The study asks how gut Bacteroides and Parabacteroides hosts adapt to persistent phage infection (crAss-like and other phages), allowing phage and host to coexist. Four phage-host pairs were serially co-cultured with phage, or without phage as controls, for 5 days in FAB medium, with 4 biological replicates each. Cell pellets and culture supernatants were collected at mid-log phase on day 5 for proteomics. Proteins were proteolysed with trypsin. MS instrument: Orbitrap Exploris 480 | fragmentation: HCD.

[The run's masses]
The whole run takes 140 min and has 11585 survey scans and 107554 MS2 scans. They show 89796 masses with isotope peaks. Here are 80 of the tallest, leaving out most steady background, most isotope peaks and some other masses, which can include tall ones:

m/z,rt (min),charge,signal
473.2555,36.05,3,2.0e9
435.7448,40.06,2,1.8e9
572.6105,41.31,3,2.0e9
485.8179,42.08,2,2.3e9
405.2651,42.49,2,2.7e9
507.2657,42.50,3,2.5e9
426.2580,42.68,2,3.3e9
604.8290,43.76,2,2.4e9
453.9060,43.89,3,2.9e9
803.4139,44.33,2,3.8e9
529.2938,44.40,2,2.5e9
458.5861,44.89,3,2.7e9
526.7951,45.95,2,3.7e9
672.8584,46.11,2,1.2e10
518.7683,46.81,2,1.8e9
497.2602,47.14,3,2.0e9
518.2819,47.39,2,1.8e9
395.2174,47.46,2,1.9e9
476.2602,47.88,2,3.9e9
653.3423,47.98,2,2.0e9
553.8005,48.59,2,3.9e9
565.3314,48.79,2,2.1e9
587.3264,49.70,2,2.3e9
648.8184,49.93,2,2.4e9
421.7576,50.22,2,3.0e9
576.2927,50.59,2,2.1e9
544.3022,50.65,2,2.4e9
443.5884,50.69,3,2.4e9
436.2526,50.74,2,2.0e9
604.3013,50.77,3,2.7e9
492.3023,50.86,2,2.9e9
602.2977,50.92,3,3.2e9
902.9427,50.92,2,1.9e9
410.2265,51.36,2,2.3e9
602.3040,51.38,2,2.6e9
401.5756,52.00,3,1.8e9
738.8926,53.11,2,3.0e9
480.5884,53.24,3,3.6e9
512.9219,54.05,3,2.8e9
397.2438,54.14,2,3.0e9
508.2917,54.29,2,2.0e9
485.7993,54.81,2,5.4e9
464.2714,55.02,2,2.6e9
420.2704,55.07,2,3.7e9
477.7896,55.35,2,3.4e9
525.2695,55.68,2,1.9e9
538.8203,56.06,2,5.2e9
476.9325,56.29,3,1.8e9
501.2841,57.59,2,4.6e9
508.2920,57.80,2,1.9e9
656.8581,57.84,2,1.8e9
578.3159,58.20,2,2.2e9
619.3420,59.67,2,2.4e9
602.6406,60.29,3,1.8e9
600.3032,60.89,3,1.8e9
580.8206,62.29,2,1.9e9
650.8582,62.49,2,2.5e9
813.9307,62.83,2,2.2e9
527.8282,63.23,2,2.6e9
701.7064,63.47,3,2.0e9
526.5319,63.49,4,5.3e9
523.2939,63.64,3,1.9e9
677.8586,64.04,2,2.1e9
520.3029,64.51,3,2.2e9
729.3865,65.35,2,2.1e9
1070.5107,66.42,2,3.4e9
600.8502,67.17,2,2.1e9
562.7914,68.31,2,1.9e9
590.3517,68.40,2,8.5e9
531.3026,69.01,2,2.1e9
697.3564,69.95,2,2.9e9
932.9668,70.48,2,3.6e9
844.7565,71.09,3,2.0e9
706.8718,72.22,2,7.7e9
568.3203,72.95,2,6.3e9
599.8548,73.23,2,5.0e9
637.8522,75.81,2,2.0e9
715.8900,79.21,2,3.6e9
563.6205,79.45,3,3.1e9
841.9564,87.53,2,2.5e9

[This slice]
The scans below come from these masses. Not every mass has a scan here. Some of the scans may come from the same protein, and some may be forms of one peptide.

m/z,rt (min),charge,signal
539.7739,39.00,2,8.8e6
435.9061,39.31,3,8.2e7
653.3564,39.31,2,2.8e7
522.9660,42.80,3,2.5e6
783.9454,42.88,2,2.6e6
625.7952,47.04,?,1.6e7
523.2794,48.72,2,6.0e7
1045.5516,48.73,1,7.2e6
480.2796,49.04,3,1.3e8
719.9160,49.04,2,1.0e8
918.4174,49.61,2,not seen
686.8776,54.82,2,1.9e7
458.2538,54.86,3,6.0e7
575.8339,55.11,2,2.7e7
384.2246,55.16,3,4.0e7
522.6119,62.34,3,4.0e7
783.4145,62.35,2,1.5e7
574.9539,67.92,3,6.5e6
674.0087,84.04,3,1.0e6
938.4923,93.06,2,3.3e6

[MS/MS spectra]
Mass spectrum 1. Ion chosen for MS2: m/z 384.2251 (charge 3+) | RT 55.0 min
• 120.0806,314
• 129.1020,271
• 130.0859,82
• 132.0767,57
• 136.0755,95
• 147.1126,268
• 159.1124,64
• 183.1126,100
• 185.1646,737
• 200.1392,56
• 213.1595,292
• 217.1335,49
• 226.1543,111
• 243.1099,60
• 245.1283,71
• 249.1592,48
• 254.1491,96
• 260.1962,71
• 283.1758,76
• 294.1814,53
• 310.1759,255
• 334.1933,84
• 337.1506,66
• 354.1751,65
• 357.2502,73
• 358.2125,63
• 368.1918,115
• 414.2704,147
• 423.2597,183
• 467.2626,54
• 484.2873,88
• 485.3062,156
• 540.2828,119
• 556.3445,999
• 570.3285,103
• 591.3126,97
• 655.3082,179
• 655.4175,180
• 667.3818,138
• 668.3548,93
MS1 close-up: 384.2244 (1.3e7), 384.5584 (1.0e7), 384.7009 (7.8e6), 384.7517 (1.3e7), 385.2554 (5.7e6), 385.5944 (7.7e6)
Peak labels:
120.08 imm. F
129.10 y(1)-H2O+
130.09 y(1)-NH3+
136.08 imm. Y
147.11 y(1)+
243.11 b(2)+
310.18 y(2)+
334.19 y(5)++
354.18 b(3)-NH3+
358.21 internal LPF
423.26 y(3)+
467.26 b(4)-NH3+
484.29 b(4)+
570.33 y(4)+
667.38 y(5)+
Peptide call: NQKLPFIYK 0.99
Likely interfering peptide: LVAAGPKL, 2+, precursor 384.75. Ions: b(2)+ 213.16, y(2)+ 260.20, y(3)+ 357.25, y(4)+ 414.27, y(5)+ 485.31, y(6)+ 556.34, y(7)+ 655.42

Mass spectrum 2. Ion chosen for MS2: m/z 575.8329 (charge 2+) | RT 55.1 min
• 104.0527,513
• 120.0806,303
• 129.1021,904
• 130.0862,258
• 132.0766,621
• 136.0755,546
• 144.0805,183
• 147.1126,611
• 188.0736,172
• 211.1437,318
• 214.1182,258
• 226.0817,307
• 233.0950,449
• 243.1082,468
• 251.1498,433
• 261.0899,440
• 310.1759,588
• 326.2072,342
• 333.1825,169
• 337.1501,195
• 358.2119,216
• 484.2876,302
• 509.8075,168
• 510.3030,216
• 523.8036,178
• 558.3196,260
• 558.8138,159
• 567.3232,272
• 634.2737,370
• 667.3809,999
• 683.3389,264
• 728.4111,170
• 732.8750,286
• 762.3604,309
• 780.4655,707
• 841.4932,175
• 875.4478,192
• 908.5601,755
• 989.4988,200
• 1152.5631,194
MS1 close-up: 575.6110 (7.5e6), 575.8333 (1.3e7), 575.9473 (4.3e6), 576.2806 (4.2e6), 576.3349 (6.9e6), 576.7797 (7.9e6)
Same neutral mass as scan 1, in a different charge state and at about the same time. The peaks in common include that scan's b(2)+, b(4)+, y(1)+, y(2)+ and y(5)+.
Peak labels:
120.08 imm. F
129.10 y(1)-H2O+
130.09 y(1)-NH3+
136.08 imm. Y
147.11 y(1)+
211.14 internal LP
226.08 b(2)-NH3+
243.11 b(2)+
310.18 y(2)+
358.21 internal LPF
484.29 b(4)+
510.30 y(8)-NH3++
567.32 parent-NH3++
667.38 y(5)+
728.41 b(6)+
780.47 y(6)+
841.49 b(7)+
908.56 y(7)+
Peptide call: NQKLPFIYK 0.99

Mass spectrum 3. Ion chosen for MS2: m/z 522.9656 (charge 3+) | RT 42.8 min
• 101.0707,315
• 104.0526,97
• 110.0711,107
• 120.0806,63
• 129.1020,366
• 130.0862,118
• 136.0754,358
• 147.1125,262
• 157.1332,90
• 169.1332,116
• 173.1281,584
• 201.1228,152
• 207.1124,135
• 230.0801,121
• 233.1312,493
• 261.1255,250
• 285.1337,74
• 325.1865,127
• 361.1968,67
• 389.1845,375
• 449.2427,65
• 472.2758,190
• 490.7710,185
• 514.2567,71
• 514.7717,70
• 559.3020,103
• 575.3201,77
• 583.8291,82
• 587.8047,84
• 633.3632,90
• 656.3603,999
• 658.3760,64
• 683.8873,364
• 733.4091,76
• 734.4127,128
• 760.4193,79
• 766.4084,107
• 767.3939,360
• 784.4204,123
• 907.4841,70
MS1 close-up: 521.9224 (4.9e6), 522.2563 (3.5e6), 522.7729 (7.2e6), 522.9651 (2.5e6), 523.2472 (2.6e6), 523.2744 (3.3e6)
Peak labels:
101.07 imm. Q
110.07 imm. H
129.10 y(1)-H2O+
130.09 y(1)-NH3+
147.11 y(1)+
173.13 a(2)+
201.12 b(2)+
575.32 y(10)-NH3++
583.83 y(10)++
633.36 y(11)++
683.89 y(12)++
Peptide call: SLTVQEHSKPISIK 0.90
Likely interfering peptide: M(+15.99)LQPSPVEK, 2+, precursor 522.77. Ions: b(2)+ 261.13, b(3)+ 389.18, y(4)+ 472.28, y(6)+ 656.36, y(7)+ 784.42

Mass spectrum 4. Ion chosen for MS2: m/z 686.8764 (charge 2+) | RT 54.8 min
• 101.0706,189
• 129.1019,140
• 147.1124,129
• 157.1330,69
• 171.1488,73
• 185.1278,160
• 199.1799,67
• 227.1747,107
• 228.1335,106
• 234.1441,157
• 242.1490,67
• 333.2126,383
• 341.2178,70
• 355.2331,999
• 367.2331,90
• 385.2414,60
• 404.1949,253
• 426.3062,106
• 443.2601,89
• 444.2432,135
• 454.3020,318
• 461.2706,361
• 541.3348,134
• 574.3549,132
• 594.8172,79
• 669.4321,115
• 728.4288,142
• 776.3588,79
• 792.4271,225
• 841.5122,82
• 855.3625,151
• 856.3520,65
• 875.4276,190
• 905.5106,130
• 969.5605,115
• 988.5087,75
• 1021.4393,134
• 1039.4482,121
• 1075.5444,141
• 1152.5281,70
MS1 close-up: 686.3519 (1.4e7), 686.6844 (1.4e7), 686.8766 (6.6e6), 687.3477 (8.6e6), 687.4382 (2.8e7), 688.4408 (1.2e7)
Peak labels:
129.10 y(1)-H2O+
147.11 y(1)+
157.13 a(2)+
185.13 b(2)+
367.23 b(4)-H2O+
385.24 b(4)+
404.19 y(3)+
594.82 y(10)++
776.36 y(6)+
875.43 y(7)+
969.56 b(9)+
988.51 y(8)+
1075.54 y(9)+
Peptide call: IALSIVEKDPC(+57.02)K 0.99
Likely interfering peptide: VVEHEC(+57.02)TPSILGM(+15.99)VDKVK, 3+, precursor 686.35. Ions: y(7)+ 792.43, b(7)+ 855.36, y(8)+ 905.51, b(9)+ 1039.45, b(10)+ 1152.53

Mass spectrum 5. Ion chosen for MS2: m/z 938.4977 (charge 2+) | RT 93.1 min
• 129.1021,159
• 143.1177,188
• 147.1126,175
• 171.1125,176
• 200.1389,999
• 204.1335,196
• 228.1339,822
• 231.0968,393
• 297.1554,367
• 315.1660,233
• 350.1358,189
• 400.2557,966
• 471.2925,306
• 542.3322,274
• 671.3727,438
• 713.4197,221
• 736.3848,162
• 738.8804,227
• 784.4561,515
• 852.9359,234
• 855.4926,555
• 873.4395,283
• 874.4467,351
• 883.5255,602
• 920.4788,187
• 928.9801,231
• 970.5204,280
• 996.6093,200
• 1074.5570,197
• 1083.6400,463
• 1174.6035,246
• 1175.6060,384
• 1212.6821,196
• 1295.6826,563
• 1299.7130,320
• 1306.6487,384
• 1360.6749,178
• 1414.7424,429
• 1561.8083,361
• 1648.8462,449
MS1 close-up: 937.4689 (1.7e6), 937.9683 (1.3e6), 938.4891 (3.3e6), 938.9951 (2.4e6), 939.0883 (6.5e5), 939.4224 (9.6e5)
Peak labels:
129.10 y(1)-H2O+
147.11 y(1)+
200.14 a(2)+
204.13 y(2)+
228.13 b(2)+
297.16 b(3)-H2O+
315.17 b(3)+
350.14 internal SFD
400.26 y(4)+
471.29 y(5)+
542.33 y(6)+
671.37 y(7)+
784.46 y(8)+
883.53 y(9)+
996.61 y(10)+
1083.64 y(11)+
1212.68 y(12)+
1299.71 y(13)+
1414.74 y(14)+
1561.81 y(15)+
1648.85 y(16)+
Peptide call: NLSFDSESIVIEAAPVGK 0.90

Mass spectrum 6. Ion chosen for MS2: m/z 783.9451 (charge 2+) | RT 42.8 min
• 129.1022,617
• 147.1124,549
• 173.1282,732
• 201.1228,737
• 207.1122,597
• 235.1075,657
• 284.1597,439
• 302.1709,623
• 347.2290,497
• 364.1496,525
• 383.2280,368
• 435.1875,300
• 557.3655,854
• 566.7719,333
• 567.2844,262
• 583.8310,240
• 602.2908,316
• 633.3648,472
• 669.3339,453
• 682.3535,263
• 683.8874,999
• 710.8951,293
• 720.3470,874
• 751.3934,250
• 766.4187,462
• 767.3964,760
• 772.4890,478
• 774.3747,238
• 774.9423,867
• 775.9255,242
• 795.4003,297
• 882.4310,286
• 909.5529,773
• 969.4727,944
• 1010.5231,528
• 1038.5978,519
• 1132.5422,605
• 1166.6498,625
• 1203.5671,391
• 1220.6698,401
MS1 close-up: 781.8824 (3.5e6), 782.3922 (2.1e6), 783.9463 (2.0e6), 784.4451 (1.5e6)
Same neutral mass as scan 3, in a different charge state and at about the same time. The peaks in common include that scan's b(2)+, y(1)+, y(10)++, y(11)++ and y(12)++.
Peak labels:
129.10 y(1)-H2O+
147.11 y(1)+
173.13 a(2)+
201.12 b(2)+
284.16 b(3)-H2O+
302.17 b(3)+
347.23 y(3)+
383.23 b(4)-H2O+
557.37 y(5)+
583.83 y(10)++
633.36 y(11)++
683.89 y(12)++
710.90 b(13)++
772.49 y(7)+
774.94 parent-H2O++
795.40 b(7)+
882.43 b(8)+
909.55 y(8)+
1010.52 b(9)+
1038.60 y(9)+
1166.65 y(10)+
1220.67 b(11)+
Peptide call: SLTVQEHSKPISIK 0.99

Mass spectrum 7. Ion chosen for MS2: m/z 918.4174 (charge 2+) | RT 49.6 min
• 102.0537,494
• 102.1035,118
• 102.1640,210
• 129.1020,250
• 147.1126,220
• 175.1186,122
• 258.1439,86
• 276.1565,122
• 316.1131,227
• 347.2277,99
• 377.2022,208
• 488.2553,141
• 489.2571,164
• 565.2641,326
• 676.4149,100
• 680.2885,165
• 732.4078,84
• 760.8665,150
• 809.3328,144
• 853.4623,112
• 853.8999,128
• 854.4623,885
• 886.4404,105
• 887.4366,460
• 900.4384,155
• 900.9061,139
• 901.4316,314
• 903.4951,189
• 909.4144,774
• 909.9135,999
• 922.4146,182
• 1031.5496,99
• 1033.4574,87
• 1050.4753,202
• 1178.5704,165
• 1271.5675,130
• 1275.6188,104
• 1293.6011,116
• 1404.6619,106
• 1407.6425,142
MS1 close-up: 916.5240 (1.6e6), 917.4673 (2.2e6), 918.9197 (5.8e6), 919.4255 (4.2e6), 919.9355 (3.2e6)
Peak labels:
102.05 a(1)+
129.10 y(1)-H2O+
147.11 y(1)+
258.14 y(2)-H2O+
276.16 y(2)+
316.11 b(3)+
377.20 y(3)+
565.26 y(5)+
680.29 y(6)+
760.87 y(13)++
809.33 y(7)+
853.90 y(15)++
909.41 parent-H2O++
909.91 parent-NH3++
922.41 y(8)+
1033.46 y(9)-NH3+
1050.48 y(9)+
1178.57 y(10)+
1271.57 b(11)+
1293.60 y(11)+
1407.64 y(12)+
Peptide call: EGELNDKQLEDGMTEK 0.99

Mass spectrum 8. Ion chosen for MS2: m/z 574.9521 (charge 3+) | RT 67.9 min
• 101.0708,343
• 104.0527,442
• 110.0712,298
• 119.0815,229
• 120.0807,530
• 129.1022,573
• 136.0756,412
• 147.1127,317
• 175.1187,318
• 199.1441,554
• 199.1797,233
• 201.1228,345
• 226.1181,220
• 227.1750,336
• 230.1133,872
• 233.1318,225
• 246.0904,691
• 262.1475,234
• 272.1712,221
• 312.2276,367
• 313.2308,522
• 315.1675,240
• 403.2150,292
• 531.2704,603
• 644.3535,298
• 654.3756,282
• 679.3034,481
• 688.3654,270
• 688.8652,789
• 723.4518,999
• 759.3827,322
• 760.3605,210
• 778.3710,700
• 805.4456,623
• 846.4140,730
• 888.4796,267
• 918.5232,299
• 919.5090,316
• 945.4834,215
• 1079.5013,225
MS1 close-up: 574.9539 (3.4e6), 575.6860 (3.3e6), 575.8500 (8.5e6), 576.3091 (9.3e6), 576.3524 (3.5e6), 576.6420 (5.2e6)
Peak labels:
101.07 imm. Q
104.05 imm. M
110.07 imm. H
175.12 y(1)+
272.17 y(2)+
312.23 internal IVV
403.22 y(3)+
531.27 y(4)+
644.35 y(5)+
679.30 b(6)+
759.38 y(6)+
760.36 b(7)-H2O+
778.37 b(7)+
846.41 y(7)+
945.48 y(8)+
1079.50 b(10)+
Peptide call: ESHPDIVVSDIQMPR 0.99

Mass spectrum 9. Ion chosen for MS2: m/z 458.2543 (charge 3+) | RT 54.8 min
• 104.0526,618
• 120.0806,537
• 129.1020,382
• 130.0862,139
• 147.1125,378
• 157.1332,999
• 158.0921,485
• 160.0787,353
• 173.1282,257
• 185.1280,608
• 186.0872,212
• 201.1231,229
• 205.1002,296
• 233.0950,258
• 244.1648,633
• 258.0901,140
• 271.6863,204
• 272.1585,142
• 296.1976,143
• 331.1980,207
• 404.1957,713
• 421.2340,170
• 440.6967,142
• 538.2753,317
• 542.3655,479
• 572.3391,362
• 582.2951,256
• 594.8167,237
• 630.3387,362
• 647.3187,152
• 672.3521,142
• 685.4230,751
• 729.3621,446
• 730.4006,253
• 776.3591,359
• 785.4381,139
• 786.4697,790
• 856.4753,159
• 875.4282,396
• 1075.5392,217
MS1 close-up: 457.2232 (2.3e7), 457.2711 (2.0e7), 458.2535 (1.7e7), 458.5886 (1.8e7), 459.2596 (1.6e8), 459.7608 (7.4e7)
The same neutral mass as scan 4, in a different charge state and at about the same time. Recurring here: scan 4's b(2)+, y(1)+, y(3)+, y(6)+, y(7)+, y(9)+ and y(10)++.
Peak labels:
129.10 y(1)-H2O+
130.09 y(1)-NH3+
147.11 y(1)+
157.13 a(2)+
185.13 b(2)+
272.16 internal ALS
404.20 y(3)+
538.28 y(9)++
594.82 y(10)++
630.34 y(11)++
647.32 y(5)+
776.36 y(6)+
875.43 y(7)+
1075.54 y(9)+
Peptide call: IALSIVEKDPC(+57.02)K 0.99

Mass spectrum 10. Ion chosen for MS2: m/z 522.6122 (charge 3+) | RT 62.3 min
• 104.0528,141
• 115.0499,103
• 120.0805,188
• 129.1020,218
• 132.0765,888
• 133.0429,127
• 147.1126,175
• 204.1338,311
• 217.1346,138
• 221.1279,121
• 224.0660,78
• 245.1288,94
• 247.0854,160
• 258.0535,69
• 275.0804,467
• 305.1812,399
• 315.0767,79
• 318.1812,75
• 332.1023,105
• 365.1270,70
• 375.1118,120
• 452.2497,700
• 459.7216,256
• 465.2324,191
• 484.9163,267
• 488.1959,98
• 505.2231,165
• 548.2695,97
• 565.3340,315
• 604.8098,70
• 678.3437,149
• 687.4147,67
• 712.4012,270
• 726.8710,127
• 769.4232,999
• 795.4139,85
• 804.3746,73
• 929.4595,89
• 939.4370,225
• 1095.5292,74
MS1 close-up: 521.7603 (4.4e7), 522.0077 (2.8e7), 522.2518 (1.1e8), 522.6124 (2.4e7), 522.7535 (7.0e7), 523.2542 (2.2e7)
Peak labels:
120.08 imm. F
129.10 y(1)-H2O+
147.11 y(1)+
484.92 y(12)+++
548.27 y(9)++
604.81 y(10)++
678.34 y(11)++
726.87 y(12)++
804.37 y(7)+
1095.53 y(9)+
Peptide call: LPFIYKEGELNDK 0.90
Likely interfering peptide: NC(+57.02)GFIFTGK, 2+, precursor 522.25. Ions: y(2)+ 204.13, b(2)+ 275.08, y(3)+ 305.18, b(3)+ 332.10, y(4)+ 452.25, y(5)+ 565.33, y(6)+ 712.40, y(7)+ 769.42, y(8)+ 929.46

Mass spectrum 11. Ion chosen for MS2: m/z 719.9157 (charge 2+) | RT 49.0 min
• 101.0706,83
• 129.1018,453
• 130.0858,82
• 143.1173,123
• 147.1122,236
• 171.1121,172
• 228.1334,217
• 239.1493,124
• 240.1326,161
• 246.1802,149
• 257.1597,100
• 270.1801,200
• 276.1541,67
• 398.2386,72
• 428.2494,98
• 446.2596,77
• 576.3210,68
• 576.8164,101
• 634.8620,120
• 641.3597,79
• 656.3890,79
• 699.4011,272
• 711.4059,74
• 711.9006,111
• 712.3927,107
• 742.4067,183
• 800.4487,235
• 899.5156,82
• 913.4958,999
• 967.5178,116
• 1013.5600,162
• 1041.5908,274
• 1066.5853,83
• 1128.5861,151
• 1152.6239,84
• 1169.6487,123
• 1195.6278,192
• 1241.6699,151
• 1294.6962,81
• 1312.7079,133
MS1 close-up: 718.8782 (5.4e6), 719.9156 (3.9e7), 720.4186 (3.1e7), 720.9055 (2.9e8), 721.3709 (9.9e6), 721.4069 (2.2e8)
Peak labels:
101.07 imm. Q
129.10 y(1)-H2O+
130.09 y(1)-NH3+
143.12 a(2)+
147.11 y(1)+
171.11 b(2)+
228.13 internal VQ
257.16 internal QK
270.18 b(3)+
276.15 y(2)+
398.24 b(4)+
428.25 y(4)-H2O+
446.26 y(4)+
576.32 y(10)-H2O++
576.82 y(10)-NH3++
634.86 y(11)++
711.41 parent-NH3++
913.50 y(8)+
1041.59 y(9)+
1152.62 y(10)-NH3+
1169.65 y(10)+
Peptide call: GLVQKPLQEGLEK 0.99
Likely interfering peptide: KALDNVTPQVEVK, 2+, precursor 720.91. Ions: y(2)+ 246.18, b(6)+ 641.36, y(6)+ 699.40, b(7)+ 742.41, y(7)+ 800.45, y(8)+ 899.52, b(9)+ 967.52, y(9)+ 1013.56, b(10)+ 1066.59, y(10)+ 1128.59, b(11)+ 1195.63, y(11)+ 1241.67, b(12)+ 1294.70, y(12)+ 1312.71

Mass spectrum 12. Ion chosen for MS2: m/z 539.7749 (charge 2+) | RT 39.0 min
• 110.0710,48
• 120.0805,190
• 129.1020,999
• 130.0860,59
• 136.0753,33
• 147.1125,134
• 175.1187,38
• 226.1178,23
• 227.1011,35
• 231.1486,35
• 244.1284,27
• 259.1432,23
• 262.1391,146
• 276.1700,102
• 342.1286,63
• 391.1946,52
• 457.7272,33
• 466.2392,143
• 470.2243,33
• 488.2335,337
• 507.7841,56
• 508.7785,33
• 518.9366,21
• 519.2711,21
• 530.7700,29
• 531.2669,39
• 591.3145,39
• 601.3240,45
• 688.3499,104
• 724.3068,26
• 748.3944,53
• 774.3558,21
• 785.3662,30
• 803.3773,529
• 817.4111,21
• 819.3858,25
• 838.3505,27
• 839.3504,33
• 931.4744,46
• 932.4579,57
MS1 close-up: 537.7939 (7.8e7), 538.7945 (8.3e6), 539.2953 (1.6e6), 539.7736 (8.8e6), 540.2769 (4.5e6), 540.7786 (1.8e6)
Peak labels:
120.08 imm. F
129.10 y(1)-H2O+
130.09 y(1)-NH3+
147.11 y(1)+
227.10 internal PE
244.13 y(2)-H2O+
259.14 b(2)-NH3+
262.14 y(2)+
276.17 b(2)+
342.13 internal PED
391.19 b(3)+
457.73 y(8)-NH3++
466.24 y(8)++
470.22 y(4)-H2O+
488.23 y(4)+
530.77 parent-H2O++
591.31 b(5)+
601.32 y(5)+
688.35 y(6)+
785.37 y(7)-H2O+
803.38 y(7)+
817.41 b(7)+
931.47 y(8)+
Peptide call: FKDSLPEDK 0.99

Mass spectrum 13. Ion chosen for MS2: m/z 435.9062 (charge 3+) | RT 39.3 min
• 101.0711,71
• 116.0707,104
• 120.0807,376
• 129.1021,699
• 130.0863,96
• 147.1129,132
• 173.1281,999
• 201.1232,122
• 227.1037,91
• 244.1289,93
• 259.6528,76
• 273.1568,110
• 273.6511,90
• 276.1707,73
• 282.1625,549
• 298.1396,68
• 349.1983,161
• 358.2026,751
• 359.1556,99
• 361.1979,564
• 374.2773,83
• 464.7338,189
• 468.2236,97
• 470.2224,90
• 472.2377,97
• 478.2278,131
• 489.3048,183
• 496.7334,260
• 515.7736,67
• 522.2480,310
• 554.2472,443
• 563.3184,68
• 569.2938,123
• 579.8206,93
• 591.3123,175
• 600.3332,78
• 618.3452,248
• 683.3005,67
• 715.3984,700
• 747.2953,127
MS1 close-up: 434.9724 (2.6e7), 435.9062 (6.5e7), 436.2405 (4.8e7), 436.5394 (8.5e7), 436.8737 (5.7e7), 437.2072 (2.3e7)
Against scan 12, this peptide measures about 227.16 Da heavier. Shared peaks include that scan's b(2)+, b(5)+ and y(1)+. Moved by the same mass, divided by the ion's charge: that scan's y(2)+ to 489.30 (y(4)+ here), y(4)+ to 715.40 (y(6)+ here), y(8)++ to 579.82 (y(10)++ here).
Peak labels:
120.08 imm. F
129.10 y(1)-H2O+
130.09 y(1)-NH3+
147.11 y(1)+
173.13 internal SL-CO
201.12 internal SL
227.10 internal PE
244.13 internal KD
276.17 b(2)+
349.20 y(6)-H2O++
358.20 y(6)++
374.28 y(3)+
470.22 internal PEDK
472.24 internal EDKV
478.23 b(4)+
489.30 y(4)+
515.77 y(9)++
563.32 a(5)+
569.29 internal PEDKV
579.82 y(10)++
591.31 b(5)+
600.33 y(5)-H2O+
618.35 y(5)+
715.40 y(6)+
Peptide call: FKDSLPEDKVK 0.99

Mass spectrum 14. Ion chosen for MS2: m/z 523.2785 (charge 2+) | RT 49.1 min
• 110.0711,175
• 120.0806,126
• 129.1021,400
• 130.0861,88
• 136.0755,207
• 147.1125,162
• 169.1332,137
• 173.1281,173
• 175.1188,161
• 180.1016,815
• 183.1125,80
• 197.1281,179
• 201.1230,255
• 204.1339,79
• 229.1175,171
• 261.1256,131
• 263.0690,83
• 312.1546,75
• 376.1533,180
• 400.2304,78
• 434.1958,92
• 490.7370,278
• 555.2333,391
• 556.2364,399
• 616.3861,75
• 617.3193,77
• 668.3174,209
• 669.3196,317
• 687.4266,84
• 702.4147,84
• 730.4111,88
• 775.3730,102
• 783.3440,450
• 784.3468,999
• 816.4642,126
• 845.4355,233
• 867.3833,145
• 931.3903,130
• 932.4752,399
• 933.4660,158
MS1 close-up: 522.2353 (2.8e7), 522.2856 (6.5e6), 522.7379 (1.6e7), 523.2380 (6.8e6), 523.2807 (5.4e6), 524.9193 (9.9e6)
Peak labels:
129.10 y(1)-H2O+
130.09 y(1)-NH3+
147.11 y(1)+
173.13 a(2)+
183.11 b(2)-H2O+
201.12 b(2)+
617.32 y(5)+
730.41 y(6)+
845.44 y(7)+
932.48 y(8)+
Peptide call: LSDLNNLEK 0.99
Likely interfering peptide: LM(+15.99)DIGC(+57.02)YR, 2+, precursor 522.24. Ions: y(1)+ 175.12, b(2)+ 261.13, b(3)+ 376.15, y(4)+ 555.23, y(5)+ 668.32, y(6)+ 783.34

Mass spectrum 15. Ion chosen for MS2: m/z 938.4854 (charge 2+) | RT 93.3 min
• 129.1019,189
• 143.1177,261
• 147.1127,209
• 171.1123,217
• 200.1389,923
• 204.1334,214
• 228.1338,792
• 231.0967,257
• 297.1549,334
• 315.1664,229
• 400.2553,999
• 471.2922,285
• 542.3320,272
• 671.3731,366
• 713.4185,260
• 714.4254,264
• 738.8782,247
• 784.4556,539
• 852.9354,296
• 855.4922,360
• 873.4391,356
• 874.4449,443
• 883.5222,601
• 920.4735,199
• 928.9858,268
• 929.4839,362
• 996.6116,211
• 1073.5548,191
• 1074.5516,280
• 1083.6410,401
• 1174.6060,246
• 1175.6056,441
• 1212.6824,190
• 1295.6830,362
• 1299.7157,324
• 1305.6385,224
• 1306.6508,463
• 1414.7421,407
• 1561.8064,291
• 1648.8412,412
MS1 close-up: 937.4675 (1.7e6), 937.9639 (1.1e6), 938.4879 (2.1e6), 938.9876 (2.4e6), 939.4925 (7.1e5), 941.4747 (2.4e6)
Same precursor as scan 5 and at about the same time. Shared peaks include scan 5's y(9)+, y(10)+, y(11)+, y(12)+, y(13)+, y(14)+, y(15)+ and y(16)+.
Peak labels:
129.10 y(1)-H2O+
147.11 y(1)+
200.14 a(2)+
204.13 y(2)+
228.13 b(2)+
297.15 b(3)-H2O+
315.17 b(3)+
400.26 y(4)+
471.29 y(5)+
542.33 y(6)+
671.37 y(7)+
784.46 y(8)+
883.52 y(9)+
929.48 parent-H2O++
996.61 y(10)+
1083.64 y(11)+
1212.68 y(12)+
1299.72 y(13)+
1414.74 y(14)+
1561.81 y(15)+
1648.84 y(16)+
Peptide call: NLSFDSESIVIEAAPVGK 0.99

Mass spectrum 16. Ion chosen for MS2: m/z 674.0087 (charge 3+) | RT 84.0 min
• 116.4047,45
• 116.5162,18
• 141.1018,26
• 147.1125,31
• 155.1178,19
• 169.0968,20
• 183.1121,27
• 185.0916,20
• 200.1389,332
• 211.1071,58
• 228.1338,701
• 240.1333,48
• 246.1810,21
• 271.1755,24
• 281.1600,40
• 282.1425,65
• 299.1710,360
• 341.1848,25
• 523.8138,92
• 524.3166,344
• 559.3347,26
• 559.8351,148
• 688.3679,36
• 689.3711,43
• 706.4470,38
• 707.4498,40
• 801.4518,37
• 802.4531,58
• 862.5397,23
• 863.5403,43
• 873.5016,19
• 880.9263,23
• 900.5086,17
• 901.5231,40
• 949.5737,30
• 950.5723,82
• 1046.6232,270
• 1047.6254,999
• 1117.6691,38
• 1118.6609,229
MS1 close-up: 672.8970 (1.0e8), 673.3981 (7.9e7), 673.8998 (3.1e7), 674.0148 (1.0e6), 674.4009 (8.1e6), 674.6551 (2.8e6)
Peak labels: -
Peptide call: none found
Several fragments fit a peptide of similar m/z: NLAPSGVTFVIVK, 2+, precursor 672.90. Ions: y(1)+ 147.11, b(2)+ 228.13, y(2)+ 246.18, b(3)+ 299.17, y(6)+ 706.45, y(8)+ 862.54, y(9)+ 949.57, y(10)+ 1046.62, y(11)+ 1117.67

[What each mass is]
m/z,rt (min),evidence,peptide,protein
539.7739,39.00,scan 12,FKDSLPEDK,SRPBCC family protein (A0A3E4ILS8)
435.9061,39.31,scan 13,FKDSLPEDKVK,SRPBCC family protein (A0A3E4ILS8)
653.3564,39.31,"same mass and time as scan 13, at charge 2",FKDSLPEDKVK,SRPBCC family protein (A0A3E4ILS8)
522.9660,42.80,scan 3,SLTVQEHSKPISIK,histidine kinase (A0AB37M6Y2)
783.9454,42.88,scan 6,SLTVQEHSKPISIK,histidine kinase (A0AB37M6Y2)
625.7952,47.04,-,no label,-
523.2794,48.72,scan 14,LSDLNNLEK,SRPBCC family protein (A0A3E4ILS8)
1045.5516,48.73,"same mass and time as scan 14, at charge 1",LSDLNNLEK,SRPBCC family protein (A0A3E4ILS8)
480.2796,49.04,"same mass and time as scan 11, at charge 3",GLVQKPLQEGLEK,SRPBCC family protein (A0A3E4ILS8)
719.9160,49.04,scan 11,GLVQKPLQEGLEK,SRPBCC family protein (A0A3E4ILS8)
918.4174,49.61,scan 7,EGELNDKQLEDGMTEK,Uncharacterized protein (A0A412XW09)
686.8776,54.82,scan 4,IALSIVEKDPC(+57.02)K,SRPBCC family protein (A0A3E4ILS8)
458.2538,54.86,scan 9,IALSIVEKDPC(+57.02)K,SRPBCC family protein (A0A3E4ILS8)
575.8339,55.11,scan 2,NQKLPFIYK,Uncharacterized protein (A0A412XW09)
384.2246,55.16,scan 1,NQKLPFIYK,Uncharacterized protein (A0A412XW09)
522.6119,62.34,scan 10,LPFIYKEGELNDK,Uncharacterized protein (A0A412XW09)
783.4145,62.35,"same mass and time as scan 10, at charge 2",LPFIYKEGELNDK,Uncharacterized protein (A0A412XW09)
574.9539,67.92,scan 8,ESHPDIVVSDIQMPR,histidine kinase (A0AB37M6Y2)
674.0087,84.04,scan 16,no label,-
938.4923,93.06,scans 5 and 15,NLSFDSESIVIEAAPVGK,SRPBCC family protein (A0A3E4ILS8)

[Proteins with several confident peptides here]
- Scans 1, 2, 7 and 10: 3 peptides of Uncharacterized protein (DWW10_19995, A0A412XW09, Bacteroides intestinalis). These scans cover residues 76-100 of its 228 residues.
- Scans 3, 6 and 8: 2 peptides of histidine kinase (DWZ32_15210, A0AB37M6Y2, Bacteroides intestinalis). These scans cover residues 658-671 and 1092-1106 of its 1302 residues.
- Scans 4, 5, 9, 11, 12, 13, 14 and 15: 6 peptides of SRPBCC family protein (DWX27_18225, A0A3E4ILS8, Bacteroides intestinalis). These scans cover residues 22-71 and 114-126 of its 136 residues.